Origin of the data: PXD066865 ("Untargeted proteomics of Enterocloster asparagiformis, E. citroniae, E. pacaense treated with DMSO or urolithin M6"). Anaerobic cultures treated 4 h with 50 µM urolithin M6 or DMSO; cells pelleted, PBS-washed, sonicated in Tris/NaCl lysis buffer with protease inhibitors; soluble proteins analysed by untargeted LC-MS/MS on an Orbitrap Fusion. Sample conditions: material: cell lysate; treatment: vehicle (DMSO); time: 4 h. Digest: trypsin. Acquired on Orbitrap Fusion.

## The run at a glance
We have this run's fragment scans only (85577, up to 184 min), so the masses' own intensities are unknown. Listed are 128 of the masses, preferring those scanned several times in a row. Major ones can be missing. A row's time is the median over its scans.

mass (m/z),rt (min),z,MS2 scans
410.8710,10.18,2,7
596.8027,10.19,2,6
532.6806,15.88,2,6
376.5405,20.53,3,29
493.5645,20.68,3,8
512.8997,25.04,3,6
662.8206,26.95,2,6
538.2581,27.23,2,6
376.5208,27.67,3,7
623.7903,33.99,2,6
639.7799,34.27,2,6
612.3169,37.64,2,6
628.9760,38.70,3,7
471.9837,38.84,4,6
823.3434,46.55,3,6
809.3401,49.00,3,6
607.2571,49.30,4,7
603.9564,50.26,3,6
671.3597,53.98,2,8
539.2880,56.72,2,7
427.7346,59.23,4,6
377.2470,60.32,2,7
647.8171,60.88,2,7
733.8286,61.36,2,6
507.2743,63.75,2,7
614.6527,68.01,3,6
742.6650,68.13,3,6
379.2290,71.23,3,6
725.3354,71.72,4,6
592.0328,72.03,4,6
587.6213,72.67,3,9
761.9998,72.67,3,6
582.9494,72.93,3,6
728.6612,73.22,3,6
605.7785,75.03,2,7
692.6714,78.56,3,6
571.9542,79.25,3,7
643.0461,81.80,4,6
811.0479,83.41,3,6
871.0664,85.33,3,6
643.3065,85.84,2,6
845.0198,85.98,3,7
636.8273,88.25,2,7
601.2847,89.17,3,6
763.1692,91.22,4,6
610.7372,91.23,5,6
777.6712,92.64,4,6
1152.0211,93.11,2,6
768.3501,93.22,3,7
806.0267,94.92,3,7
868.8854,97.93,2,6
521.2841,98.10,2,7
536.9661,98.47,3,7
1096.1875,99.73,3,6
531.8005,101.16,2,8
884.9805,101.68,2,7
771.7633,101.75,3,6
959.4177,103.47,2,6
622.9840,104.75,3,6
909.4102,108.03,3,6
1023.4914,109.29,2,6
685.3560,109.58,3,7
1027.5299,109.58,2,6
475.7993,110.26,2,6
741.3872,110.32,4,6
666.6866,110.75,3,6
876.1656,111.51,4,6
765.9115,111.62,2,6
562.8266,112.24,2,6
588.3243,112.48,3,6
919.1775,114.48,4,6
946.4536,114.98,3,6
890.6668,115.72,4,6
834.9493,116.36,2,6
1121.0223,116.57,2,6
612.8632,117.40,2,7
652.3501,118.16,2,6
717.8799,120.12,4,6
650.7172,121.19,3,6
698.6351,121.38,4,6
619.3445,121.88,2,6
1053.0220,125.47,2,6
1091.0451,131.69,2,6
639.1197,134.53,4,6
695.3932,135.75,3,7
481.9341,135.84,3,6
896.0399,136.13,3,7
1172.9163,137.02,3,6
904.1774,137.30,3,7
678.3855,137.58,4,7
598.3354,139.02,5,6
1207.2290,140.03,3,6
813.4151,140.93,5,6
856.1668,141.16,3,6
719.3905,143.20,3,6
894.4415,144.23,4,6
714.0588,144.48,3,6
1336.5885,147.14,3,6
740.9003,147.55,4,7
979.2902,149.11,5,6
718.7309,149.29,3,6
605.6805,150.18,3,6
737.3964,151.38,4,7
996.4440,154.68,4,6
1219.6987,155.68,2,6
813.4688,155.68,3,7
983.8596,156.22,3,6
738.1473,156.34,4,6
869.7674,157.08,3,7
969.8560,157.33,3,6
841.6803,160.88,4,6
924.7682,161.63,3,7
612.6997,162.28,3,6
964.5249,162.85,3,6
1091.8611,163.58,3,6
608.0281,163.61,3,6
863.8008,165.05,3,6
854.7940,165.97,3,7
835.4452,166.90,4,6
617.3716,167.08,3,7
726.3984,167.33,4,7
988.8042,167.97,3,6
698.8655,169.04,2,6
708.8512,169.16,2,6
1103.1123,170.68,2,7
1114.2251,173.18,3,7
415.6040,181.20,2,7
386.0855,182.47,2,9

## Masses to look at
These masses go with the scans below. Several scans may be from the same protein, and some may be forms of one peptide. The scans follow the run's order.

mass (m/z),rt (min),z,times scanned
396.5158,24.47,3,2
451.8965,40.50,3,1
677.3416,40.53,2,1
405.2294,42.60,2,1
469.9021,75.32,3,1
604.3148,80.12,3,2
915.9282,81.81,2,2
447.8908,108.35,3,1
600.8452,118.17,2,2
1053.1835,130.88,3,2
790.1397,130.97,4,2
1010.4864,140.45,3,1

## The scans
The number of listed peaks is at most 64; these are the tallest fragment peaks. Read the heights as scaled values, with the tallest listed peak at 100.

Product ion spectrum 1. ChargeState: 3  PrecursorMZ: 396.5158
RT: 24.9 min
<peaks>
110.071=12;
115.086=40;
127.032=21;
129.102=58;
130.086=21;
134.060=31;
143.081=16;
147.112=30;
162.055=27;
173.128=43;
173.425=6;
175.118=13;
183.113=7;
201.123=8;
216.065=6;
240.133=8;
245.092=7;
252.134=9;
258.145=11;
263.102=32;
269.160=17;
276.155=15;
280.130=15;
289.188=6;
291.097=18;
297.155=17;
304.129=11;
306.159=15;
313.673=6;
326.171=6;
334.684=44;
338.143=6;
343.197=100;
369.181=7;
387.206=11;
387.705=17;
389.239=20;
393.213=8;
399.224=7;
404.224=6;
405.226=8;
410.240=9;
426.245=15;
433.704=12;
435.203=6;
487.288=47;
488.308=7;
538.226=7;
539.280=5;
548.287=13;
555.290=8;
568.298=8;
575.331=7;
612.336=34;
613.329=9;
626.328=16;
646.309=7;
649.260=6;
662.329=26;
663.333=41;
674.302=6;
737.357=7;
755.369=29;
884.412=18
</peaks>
Interpretation: unknown

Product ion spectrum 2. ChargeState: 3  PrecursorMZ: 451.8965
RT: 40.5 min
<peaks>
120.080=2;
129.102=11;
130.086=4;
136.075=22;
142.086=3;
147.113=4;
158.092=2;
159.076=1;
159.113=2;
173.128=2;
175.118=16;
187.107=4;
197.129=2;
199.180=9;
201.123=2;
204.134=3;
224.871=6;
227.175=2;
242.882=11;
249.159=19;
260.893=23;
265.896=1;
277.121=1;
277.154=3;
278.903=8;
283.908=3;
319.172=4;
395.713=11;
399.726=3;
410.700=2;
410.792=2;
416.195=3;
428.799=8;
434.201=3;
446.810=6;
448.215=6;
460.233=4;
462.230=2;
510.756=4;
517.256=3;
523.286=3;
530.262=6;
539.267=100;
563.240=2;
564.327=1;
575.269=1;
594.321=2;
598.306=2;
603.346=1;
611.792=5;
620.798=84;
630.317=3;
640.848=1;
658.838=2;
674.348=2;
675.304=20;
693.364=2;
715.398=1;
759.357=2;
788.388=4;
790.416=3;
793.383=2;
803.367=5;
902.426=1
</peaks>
Interpretation: IYGTVTRDESGR (prob. 99%)
Protein: DUF5666 domain-containing protein (CLOSTASPAR_05662, C0D8R3, [Clostridium] asparagiforme)
Ion assignments:
136.075,imm. Y
158.092,y1-NH3
159.076,int GT
173.128,int TV-CO
175.118,y1
201.123,int TV
249.159,a2
277.154,b2
319.172,y3
410.700,y7++
448.215,y4
460.233,y8++
510.756,y9++
530.262,y10-H2O++
539.267,y10++
563.240,y5
611.792,y11-H2O++
620.798,y11++
803.367,y7-NH3
902.426,y8-NH3

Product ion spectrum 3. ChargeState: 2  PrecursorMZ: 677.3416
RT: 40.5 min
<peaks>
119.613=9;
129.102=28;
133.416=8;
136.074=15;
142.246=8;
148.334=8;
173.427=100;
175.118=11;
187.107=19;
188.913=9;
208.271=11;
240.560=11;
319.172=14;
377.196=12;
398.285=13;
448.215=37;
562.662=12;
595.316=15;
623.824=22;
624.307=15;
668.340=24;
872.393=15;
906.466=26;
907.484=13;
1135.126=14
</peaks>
Same neutral mass as scan 2, at another charge and at about the same time. The peaks in common include that scan's y1, y3 and y4.
Interpretation: IYGTVTRDESGR (prob. 90%)
Protein: DUF5666 domain-containing protein (CLOSTASPAR_05662, C0D8R3, [Clostridium] asparagiforme)
Ion assignments:
136.074,imm. Y
175.118,y1
319.172,y3
448.215,y4
668.340,precursor-H2O++
906.466,b8

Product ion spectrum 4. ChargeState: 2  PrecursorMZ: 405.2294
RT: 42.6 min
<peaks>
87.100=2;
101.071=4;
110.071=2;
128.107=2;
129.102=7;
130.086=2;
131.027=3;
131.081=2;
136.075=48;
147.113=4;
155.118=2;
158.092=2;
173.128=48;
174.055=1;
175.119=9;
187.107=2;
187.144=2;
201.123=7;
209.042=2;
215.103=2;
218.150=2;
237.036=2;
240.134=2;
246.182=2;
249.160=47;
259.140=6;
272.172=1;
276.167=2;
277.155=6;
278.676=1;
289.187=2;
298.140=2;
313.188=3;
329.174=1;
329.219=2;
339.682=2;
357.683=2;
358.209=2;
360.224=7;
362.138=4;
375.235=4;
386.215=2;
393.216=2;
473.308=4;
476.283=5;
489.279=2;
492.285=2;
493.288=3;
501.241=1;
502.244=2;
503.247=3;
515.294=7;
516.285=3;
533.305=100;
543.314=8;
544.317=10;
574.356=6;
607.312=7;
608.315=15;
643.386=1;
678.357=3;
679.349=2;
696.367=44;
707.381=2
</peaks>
Interpretation: IYGTVTR (prob. 99%)
Protein: DUF5666 domain-containing protein (CLOSTASPAR_05662, C0D8R3, [Clostridium] asparagiforme)
Ion assignments:
136.075,imm. Y
158.092,y1-NH3
173.128,int TV-CO
175.119,y1
201.123,int TV
249.160,a2
276.167,y2
277.155,b2
339.682,y6-H2O++
358.209,y3-NH3
375.235,y3
476.283,y4
515.294,y5-H2O
516.285,b5-H2O
533.305,y5
678.357,y6-H2O
696.367,y6

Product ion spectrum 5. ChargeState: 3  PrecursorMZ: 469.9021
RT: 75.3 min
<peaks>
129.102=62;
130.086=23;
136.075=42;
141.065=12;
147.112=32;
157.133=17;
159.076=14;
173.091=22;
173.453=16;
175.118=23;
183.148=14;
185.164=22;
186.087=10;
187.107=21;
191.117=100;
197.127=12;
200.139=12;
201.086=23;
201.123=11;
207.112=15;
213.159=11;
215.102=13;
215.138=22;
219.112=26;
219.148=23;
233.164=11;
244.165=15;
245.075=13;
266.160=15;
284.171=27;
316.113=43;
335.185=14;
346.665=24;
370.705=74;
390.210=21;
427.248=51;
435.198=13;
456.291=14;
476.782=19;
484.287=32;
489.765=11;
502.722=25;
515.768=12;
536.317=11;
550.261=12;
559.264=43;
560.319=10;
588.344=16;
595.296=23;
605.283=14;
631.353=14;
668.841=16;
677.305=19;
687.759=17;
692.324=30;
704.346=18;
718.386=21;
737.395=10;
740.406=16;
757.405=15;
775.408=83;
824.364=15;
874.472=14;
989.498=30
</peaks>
Interpretation: AFAEDVGSAYIHK (prob. 99%)
Protein: YqeG family HAD IIIA-type phosphatase (WMQ36_22135, A0ABV1DBC1, Enterocloster hominis)
Ion assignments:
129.102,y1-H2O
130.086,y1-NH3
136.075,imm. Y
147.112,y1
191.117,a2
219.112,b2
266.160,y2-H2O
284.171,y2
316.113,int AED
560.319,y4
595.296,y11++
631.353,y5
704.346,precursor++
718.386,y6
757.405,y7-H2O
775.408,y7
874.472,y8
989.498,y9

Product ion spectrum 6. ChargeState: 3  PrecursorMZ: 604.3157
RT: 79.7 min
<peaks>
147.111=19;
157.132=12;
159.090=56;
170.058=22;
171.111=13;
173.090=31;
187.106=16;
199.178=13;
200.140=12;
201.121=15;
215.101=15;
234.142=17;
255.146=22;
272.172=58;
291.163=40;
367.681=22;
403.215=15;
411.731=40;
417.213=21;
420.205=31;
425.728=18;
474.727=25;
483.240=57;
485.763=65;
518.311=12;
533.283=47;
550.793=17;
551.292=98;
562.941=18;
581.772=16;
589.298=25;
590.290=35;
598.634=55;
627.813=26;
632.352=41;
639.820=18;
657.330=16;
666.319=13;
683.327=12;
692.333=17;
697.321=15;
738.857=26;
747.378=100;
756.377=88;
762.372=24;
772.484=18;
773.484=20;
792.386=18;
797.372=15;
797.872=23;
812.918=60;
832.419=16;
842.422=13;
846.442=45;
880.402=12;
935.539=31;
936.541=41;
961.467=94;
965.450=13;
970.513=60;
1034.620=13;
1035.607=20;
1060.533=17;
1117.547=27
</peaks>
Interpretation: WLKEHGVDVDVIEGSK (prob. 99%)
Protein: Oxidoreductase NAD-binding domain protein (CLOSTASPAR_01802, C0CXS7, [Clostridium] asparagiforme)
Ion assignments:
147.111,y1
159.090,imm. W
187.106,int VD-CO
215.101,int VD
234.142,y2
272.172,a2
291.163,y3
367.681,b6-NH3++
417.213,b7-NH3++
420.205,y4
425.728,b7++
474.727,b8-NH3++
483.240,b8++
533.283,y5
581.772,b10-NH3++
590.290,b10++
598.634,precursor-NH3+++
627.813,y12++
632.352,y6
639.820,b11++
683.327,y13-H2O++
692.333,y13++
747.378,y7
756.377,y14++
812.918,y15++
846.442,y8
961.467,y9
1060.533,y10
1117.547,y11

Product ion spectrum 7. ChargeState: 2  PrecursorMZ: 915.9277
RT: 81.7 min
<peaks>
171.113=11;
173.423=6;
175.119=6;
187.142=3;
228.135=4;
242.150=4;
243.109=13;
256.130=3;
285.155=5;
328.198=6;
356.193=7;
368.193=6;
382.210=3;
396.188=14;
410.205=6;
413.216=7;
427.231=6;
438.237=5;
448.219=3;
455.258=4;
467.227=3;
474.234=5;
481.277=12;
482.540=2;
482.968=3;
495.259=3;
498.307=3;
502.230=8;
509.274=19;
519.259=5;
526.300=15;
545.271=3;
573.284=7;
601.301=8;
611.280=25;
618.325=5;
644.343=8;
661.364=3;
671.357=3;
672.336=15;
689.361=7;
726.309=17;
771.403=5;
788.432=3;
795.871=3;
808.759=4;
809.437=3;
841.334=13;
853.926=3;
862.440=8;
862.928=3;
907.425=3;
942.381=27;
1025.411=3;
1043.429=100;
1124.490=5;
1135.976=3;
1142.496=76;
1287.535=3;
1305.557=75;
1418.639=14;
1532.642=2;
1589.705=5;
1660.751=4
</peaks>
Interpretation: AVAGNLYVTTDDGSYER (prob. 99%)
Protein: Oxidoreductase NAD-binding domain protein (CLOSTASPAR_01802, C0CXS7, [Clostridium] asparagiforme)
Ion assignments:
171.113,b2
175.119,y1
228.135,int NL
242.150,b3
243.109,int AGN
285.155,int GNL
356.193,int AGNL
396.188,b5-NH3
413.216,b5
448.219,int GNLY
467.227,y3
498.307,a6
509.274,b6-NH3
526.300,b6
611.280,y5
661.364,a7
671.357,b7-H2O
672.336,b7-NH3
689.361,b7
726.309,y6
771.403,b8-NH3
788.432,b8
841.334,y7
907.425,precursor-NH3++
942.381,y8
1025.411,y9-H2O
1043.429,y9
1124.490,y10-H2O
1142.496,y10
1305.557,y11
1418.639,y12
1589.705,y14
1660.751,y15

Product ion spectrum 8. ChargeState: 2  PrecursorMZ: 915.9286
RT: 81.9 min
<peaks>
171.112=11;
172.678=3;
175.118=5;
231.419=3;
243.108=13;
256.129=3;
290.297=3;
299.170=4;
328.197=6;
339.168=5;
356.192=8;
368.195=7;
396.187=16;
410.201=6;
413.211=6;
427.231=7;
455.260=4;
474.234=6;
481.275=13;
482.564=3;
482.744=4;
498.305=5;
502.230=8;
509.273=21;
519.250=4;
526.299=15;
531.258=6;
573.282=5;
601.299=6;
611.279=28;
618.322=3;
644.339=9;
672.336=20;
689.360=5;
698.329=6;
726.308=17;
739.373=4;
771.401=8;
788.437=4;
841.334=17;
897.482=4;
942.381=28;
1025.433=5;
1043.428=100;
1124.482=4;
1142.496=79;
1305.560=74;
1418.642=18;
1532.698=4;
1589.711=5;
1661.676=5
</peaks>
Same precursor as scan 7 and at about the same time. The peaks in common include scan 7's y6, y7, y8, y9, y10, y11, y12 and y14.
Interpretation: AVAGNLYVTTDDGSYER (prob. 99%)
Protein: Oxidoreductase NAD-binding domain protein (CLOSTASPAR_01802, C0CXS7, [Clostridium] asparagiforme)
Ion assignments:
171.112,b2
175.118,y1
243.108,int AGN
299.170,b4
356.192,int AGNL
396.187,b5-NH3
413.211,b5
498.305,a6
509.273,b6-NH3
526.299,b6
611.279,y5
672.336,b7-NH3
689.360,b7
726.308,y6
771.401,b8-NH3
788.437,b8
841.334,y7
942.381,y8
1043.428,y9
1124.482,y10-H2O
1142.496,y10
1305.560,y11
1418.642,y12
1532.698,y13
1589.711,y14

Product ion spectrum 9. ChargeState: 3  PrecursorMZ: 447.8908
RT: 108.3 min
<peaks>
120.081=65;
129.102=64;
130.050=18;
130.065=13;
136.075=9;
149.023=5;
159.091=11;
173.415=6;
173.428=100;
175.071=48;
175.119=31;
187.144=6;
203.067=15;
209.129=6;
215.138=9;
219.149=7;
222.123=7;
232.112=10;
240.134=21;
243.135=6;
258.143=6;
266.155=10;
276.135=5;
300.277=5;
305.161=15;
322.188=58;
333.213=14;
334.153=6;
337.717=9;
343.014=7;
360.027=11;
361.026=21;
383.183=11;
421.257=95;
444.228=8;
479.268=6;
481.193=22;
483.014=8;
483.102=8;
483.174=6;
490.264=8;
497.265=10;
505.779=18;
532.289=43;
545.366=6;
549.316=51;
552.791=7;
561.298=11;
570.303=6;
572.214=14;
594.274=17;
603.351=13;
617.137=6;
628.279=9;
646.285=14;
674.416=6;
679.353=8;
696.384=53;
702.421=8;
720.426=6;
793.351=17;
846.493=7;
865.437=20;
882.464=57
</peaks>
Interpretation: DSEKWFQVFR (prob. 99%)
Protein: Cell shape-determining protein MreC (mreC, A0A3E2VHG3, Enterocloster citroniae)
Ion assignments:
120.081,imm. F
159.091,imm. W
175.071,a2
175.119,y1
203.067,b2
240.134,int EK-H2O
258.143,int EK
276.135,int FQ
305.161,y2-NH3
322.188,y2
334.153,int WF
421.257,y3
444.228,int EKW
497.265,y7-NH3++
505.779,y7++
532.289,y4-NH3
549.316,y4
561.298,y8-H2O++
570.303,y8++
628.279,b5-H2O
646.285,b5
679.353,y5-NH3
696.384,y5
793.351,b6
865.437,y6-NH3
882.464,y6

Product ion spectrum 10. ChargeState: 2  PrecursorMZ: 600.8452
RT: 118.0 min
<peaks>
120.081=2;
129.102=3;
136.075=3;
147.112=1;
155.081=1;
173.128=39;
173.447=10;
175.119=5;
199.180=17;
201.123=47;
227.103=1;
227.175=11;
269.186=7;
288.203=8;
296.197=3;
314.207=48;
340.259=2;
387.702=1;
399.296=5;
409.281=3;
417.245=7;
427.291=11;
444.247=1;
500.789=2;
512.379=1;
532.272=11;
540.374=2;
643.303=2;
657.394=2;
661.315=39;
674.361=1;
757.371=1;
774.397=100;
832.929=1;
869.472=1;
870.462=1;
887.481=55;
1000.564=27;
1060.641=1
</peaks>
Interpretation: SLLILEDELR (prob. 99%)
Protein: Oxidoreductase NAD-binding domain protein (CLOSTASPAR_01802, C0CXS7, [Clostridium] asparagiforme)
Ion assignments:
173.128,a2
175.119,y1
199.180,int LL-CO
201.123,b2
227.175,int LL
288.203,y2
296.197,b3-H2O
314.207,b3
340.259,int LLI
387.702,y6++
399.296,a4
409.281,b4-H2O
417.245,y3
427.291,b4
444.247,y7++
500.789,y8++
512.379,a5
532.272,y4
540.374,b5
643.303,y5-H2O
661.315,y5
757.371,y6-NH3
774.397,y6
869.472,y7-H2O
870.462,y7-NH3
887.481,y7
1000.564,y8

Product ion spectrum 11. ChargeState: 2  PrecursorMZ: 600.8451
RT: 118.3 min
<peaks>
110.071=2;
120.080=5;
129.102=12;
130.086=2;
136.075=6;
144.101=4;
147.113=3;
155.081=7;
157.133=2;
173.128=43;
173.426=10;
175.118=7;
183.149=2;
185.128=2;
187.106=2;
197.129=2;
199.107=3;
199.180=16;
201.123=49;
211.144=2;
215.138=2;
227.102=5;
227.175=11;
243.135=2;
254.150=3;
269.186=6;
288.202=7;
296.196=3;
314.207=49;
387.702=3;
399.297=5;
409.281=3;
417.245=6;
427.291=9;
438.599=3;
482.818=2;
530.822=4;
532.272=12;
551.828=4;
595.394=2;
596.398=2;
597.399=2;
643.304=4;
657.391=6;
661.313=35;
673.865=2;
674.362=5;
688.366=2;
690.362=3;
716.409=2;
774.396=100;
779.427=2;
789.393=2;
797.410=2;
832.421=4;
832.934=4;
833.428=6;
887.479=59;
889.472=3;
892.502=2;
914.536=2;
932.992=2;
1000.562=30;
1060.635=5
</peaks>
The same precursor as scan 10 and at about the same time. Recurring here: scan 10's y2, y3, y4, y5, y6, y6++, y7 and y8.
Interpretation: SLLILEDELR (prob. 99%)
Protein: Oxidoreductase NAD-binding domain protein (CLOSTASPAR_01802, C0CXS7, [Clostridium] asparagiforme)
Ion assignments:
173.128,a2
175.118,y1
199.180,int LL-CO
201.123,b2
215.138,int LE-CO
227.175,int LL
243.135,int LE
288.202,y2
296.196,b3-H2O
314.207,b3
387.702,y6++
399.297,a4
409.281,b4-H2O
417.245,y3
427.291,b4
532.272,y4
643.304,y5-H2O
661.313,y5
774.396,y6
887.479,y7
1000.562,y8

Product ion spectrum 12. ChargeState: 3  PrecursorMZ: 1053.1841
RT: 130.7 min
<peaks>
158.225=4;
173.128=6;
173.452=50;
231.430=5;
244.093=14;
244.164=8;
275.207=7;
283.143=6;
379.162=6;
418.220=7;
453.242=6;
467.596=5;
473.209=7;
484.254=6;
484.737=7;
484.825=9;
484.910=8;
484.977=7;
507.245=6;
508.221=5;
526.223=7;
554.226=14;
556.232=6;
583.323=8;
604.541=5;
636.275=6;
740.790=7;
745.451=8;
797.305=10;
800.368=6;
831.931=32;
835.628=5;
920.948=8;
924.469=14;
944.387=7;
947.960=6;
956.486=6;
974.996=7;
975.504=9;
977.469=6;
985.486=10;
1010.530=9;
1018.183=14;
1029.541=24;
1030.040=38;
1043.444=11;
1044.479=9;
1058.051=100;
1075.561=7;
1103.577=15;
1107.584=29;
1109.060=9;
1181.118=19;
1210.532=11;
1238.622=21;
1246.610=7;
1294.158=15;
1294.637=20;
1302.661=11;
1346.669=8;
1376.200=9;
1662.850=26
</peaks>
Interpretation: AGDYFQDFVGPLGQPSEFVKDDLEEVKK (prob. 99%)
Protein: Oxidoreductase NAD-binding domain protein (CLOSTASPAR_01802, C0CXS7, [Clostridium] asparagiforme)
Ion assignments:
244.093,b3
275.207,y2
554.226,b5
745.451,y6
797.305,b7
831.931,y14++
924.469,y16++
944.387,b8
975.504,y8
1029.541,y18++
1030.040,y18++ isotope
1043.444,b9
1058.051,y19++
1103.577,y9
1107.584,y20++
1181.118,y21++
1238.622,y22++
1294.158,y23-NH3++
1302.661,y23++
1376.200,y24++
1662.850,y14

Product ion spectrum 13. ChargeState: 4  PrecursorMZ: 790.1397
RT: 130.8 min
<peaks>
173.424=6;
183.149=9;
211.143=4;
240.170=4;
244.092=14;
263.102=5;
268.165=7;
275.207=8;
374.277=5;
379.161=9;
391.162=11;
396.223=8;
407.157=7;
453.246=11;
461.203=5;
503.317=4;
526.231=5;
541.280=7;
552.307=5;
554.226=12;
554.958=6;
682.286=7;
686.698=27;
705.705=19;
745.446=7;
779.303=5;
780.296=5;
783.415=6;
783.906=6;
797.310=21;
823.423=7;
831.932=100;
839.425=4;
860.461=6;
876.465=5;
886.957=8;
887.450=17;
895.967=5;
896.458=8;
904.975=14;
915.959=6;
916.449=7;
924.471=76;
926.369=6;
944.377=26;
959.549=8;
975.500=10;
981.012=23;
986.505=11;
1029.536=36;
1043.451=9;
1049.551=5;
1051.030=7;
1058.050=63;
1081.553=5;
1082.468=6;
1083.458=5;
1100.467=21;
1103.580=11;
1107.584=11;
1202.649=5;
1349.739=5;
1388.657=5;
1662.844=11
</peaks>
The same neutral mass as scan 12, in a different charge state and at about the same time. Recurring here: scan 12's y8, y9, y14, y14++, y16++, y18++, y19++ and y20++.
Interpretation: AGDYFQDFVGPLGQPSEFVKDDLEEVKK (prob. 99%)
Protein: Oxidoreductase NAD-binding domain protein (CLOSTASPAR_01802, C0CXS7, [Clostridium] asparagiforme)
Ion assignments:
183.149,int PL-CO
211.143,int PL
244.092,b3
263.102,int DF
268.165,int GPL
275.207,y2
374.277,y3
379.161,a4
391.162,int FQD
396.223,int PLGQ
407.157,b4
461.203,int PSEF
503.317,y4
526.231,a5
552.307,y9++
554.226,b5
554.958,y14+++
682.286,b6
686.698,y18+++
705.705,y19+++
745.446,y6
779.303,b7-H2O
783.415,y13++
797.310,b7
823.423,y14-NH3++
831.932,y14++
860.461,y7
886.957,y15-H2O++
887.450,y15-NH3++
895.967,y15++
915.959,y16-NH3++
924.471,y16++
926.369,b8-H2O
944.377,b8
975.500,y8
981.012,y17++
1029.536,y18++
1043.451,b9
1049.551,y19-NH3++
1058.050,y19++
1082.468,b10-H2O
1100.467,b10
1103.580,y9
1107.584,y20++
1202.649,y10
1349.739,y11
1662.844,y14

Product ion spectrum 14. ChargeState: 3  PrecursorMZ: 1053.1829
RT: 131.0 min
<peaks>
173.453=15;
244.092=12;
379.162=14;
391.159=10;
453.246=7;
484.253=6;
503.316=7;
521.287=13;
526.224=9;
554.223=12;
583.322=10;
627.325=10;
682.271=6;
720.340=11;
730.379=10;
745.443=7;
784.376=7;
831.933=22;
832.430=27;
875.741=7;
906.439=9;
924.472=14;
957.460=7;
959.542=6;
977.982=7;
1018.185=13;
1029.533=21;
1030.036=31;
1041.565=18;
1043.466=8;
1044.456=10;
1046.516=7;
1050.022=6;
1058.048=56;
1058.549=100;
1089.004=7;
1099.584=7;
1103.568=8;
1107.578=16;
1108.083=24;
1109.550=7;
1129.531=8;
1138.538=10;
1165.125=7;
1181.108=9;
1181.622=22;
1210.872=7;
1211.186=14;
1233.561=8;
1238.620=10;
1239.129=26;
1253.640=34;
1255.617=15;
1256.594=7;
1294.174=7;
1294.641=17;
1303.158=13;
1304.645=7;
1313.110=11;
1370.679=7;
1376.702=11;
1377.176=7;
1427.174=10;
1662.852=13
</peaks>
Same neutral mass as scan 13, at another charge and at about the same time. Recurring here: that scan's y4, y6, y14, y14++, y16++, y18++, y19++ and y20++.
Interpretation: AGDYFQDFVGPLGQPSEFVKDDLEEVKK (prob. 90%)
Protein: Oxidoreductase NAD-binding domain protein (CLOSTASPAR_01802, C0CXS7, [Clostridium] asparagiforme)
Ion assignments:
244.092,b3
391.159,int FQD
503.316,y4
526.224,a5
554.223,b5
682.271,b6
745.443,y6
831.933,y14++
832.430,y14++ isotope
924.472,y16++
1029.533,y18++
1030.036,y18++ isotope
1058.048,y19++
1058.549,y19++ isotope
1107.578,y20++
1108.083,y20++ isotope
1181.108,y21++
1238.620,y22++
1239.129,y22++ isotope
1662.852,y14

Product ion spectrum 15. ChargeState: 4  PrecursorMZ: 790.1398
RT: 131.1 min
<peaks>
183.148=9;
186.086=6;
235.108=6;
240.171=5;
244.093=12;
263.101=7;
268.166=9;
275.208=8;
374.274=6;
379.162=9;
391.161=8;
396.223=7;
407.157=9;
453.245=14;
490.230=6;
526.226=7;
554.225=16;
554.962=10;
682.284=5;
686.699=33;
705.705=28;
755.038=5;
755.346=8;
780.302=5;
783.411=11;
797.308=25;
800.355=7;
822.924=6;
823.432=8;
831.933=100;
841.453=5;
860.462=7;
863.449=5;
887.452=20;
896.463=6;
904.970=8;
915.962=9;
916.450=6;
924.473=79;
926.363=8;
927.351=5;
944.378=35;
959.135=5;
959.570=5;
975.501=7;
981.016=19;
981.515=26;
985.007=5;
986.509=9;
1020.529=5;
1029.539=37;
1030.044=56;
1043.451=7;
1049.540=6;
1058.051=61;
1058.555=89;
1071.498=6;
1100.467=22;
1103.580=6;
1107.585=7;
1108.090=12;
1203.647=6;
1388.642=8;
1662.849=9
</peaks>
Same neutral mass as scan 12, at another charge and at about the same time. Recurring here: that scan's y2, y8, y14, y14++, y16++, y18++, y19++ and y20++.
Interpretation: AGDYFQDFVGPLGQPSEFVKDDLEEVKK (prob. 99%)
Protein: Oxidoreductase NAD-binding domain protein (CLOSTASPAR_01802, C0CXS7, [Clostridium] asparagiforme)
Ion assignments:
186.086,int GQ
235.108,int DF-CO
244.093,b3
263.101,int DF
268.166,int GPL
275.208,y2
374.274,y3
379.162,a4
391.161,int FQD
396.223,int PLGQ
407.157,b4
490.230,int QDFV
526.226,a5
554.225,b5
554.962,y14+++
682.284,b6
686.699,y18+++
705.705,y19+++
783.411,y13++
797.308,b7
822.924,y14-H2O++
823.432,y14-H2O++ isotope
831.933,y14++
887.452,y15-NH3++
915.962,y16-NH3++
924.473,y16++
926.363,b8-H2O
927.351,b8-NH3
944.378,b8
975.501,y8
981.016,y17++
981.515,y17++ isotope
1020.529,y18-H2O++
1029.539,y18++
1030.044,y18++ isotope
1043.451,b9
1049.540,y19-NH3++
1058.051,y19++
1058.555,y19++ isotope
1100.467,b10
1107.585,y20++
1108.090,y20++ isotope
1662.849,y14

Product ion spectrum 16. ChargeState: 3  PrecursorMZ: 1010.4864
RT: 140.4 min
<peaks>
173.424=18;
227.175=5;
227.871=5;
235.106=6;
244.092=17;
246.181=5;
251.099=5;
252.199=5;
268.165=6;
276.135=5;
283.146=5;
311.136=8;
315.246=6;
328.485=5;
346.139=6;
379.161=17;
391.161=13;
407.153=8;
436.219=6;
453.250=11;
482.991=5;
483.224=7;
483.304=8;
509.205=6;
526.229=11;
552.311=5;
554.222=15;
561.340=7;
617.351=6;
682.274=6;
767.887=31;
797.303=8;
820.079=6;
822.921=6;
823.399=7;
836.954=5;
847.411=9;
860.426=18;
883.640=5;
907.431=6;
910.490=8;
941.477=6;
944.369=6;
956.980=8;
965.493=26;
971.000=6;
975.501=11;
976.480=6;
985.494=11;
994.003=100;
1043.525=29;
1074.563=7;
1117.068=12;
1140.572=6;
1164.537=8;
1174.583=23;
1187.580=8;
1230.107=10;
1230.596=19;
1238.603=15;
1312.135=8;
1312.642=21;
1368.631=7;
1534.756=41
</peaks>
Against scan 14, the neutral mass is about 128.09 Da lighter. The peaks in common include scan 14's b3, b5 and b6. Shifted by that mass, divided by the ion's charge: scan 14's y6 to 617.351 (y5 here), y14 to 1534.756 (y13 here), y14++ to 767.887 (y13++ here), y16++ to 860.426 (y15++ here), y18++ to 965.493 (y17++ here).
Interpretation: AGDYFQDFVGPLGQPSEFVKDDLEEVK (prob. 99%)
Protein: Oxidoreductase NAD-binding domain protein (CLOSTASPAR_01802, C0CXS7, [Clostridium] asparagiforme)
Ion assignments:
244.092,b3
246.181,y2
268.165,int GPL
276.135,int FQ
311.136,int YF
379.161,a4
391.161,int FQD
407.153,b4
526.229,a5
554.222,b5
617.351,y5
682.274,b6
767.887,y13++
797.303,b7
822.921,y14-H2O++
823.399,y14-NH3++
847.411,y7
860.426,y15++
944.369,b8
956.980,y17-NH3++
965.493,y17++
975.501,y8
985.494,y18-NH3++
994.003,y18++
1043.525,y19++
1074.563,y9
1117.068,y20++
1174.583,y21++
1230.107,y22-NH3++
1238.603,y22++
1312.135,y23++
1312.642,y23++ isotope
1534.756,y13

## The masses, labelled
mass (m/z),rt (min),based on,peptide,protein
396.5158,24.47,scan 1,no label,-
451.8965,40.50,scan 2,IYGTVTRDESGR,DUF5666 domain-containing protein (C0D8R3)
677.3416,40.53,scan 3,IYGTVTRDESGR,DUF5666 domain-containing protein (C0D8R3)
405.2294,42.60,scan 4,IYGTVTR,DUF5666 domain-containing protein (C0D8R3)
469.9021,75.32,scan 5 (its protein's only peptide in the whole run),AFAEDVGSAYIHK,YqeG family HAD IIIA-type phosphatase (A0ABV1DBC1) (rests on one peptide)
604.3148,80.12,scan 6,WLKEHGVDVDVIEGSK,Oxidoreductase NAD-binding domain protein (C0CXS7)
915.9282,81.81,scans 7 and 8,AVAGNLYVTTDDGSYER,Oxidoreductase NAD-binding domain protein (C0CXS7)
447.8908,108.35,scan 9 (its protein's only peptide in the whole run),DSEKWFQVFR,mreC (rests on one peptide)
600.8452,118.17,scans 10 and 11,SLLILEDELR,Oxidoreductase NAD-binding domain protein (C0CXS7)
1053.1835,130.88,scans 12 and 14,AGDYFQDFVGPLGQPSEFVKDDLEEVKK,Oxidoreductase NAD-binding domain protein (C0CXS7)
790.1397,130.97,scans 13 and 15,AGDYFQDFVGPLGQPSEFVKDDLEEVKK,Oxidoreductase NAD-binding domain protein (C0CXS7)
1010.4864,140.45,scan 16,AGDYFQDFVGPLGQPSEFVKDDLEEVK,Oxidoreductase NAD-binding domain protein (C0CXS7)

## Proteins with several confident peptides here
- Scans 2, 3 and 4: 2 peptides of DUF5666 domain-containing protein (CLOSTASPAR_05662, C0D8R3, [Clostridium] asparagiforme). These scans cover residues 71-82 of its 233 residues.
- Scans 6, 7, 8, 10, 11, 12, 13, 14, 15 and 16: 5 peptides of Oxidoreductase NAD-binding domain protein (CLOSTASPAR_01802, C0CXS7, [Clostridium] asparagiforme). These scans cover residues 78-105, 126-141 and 144-170 of its 296 residues.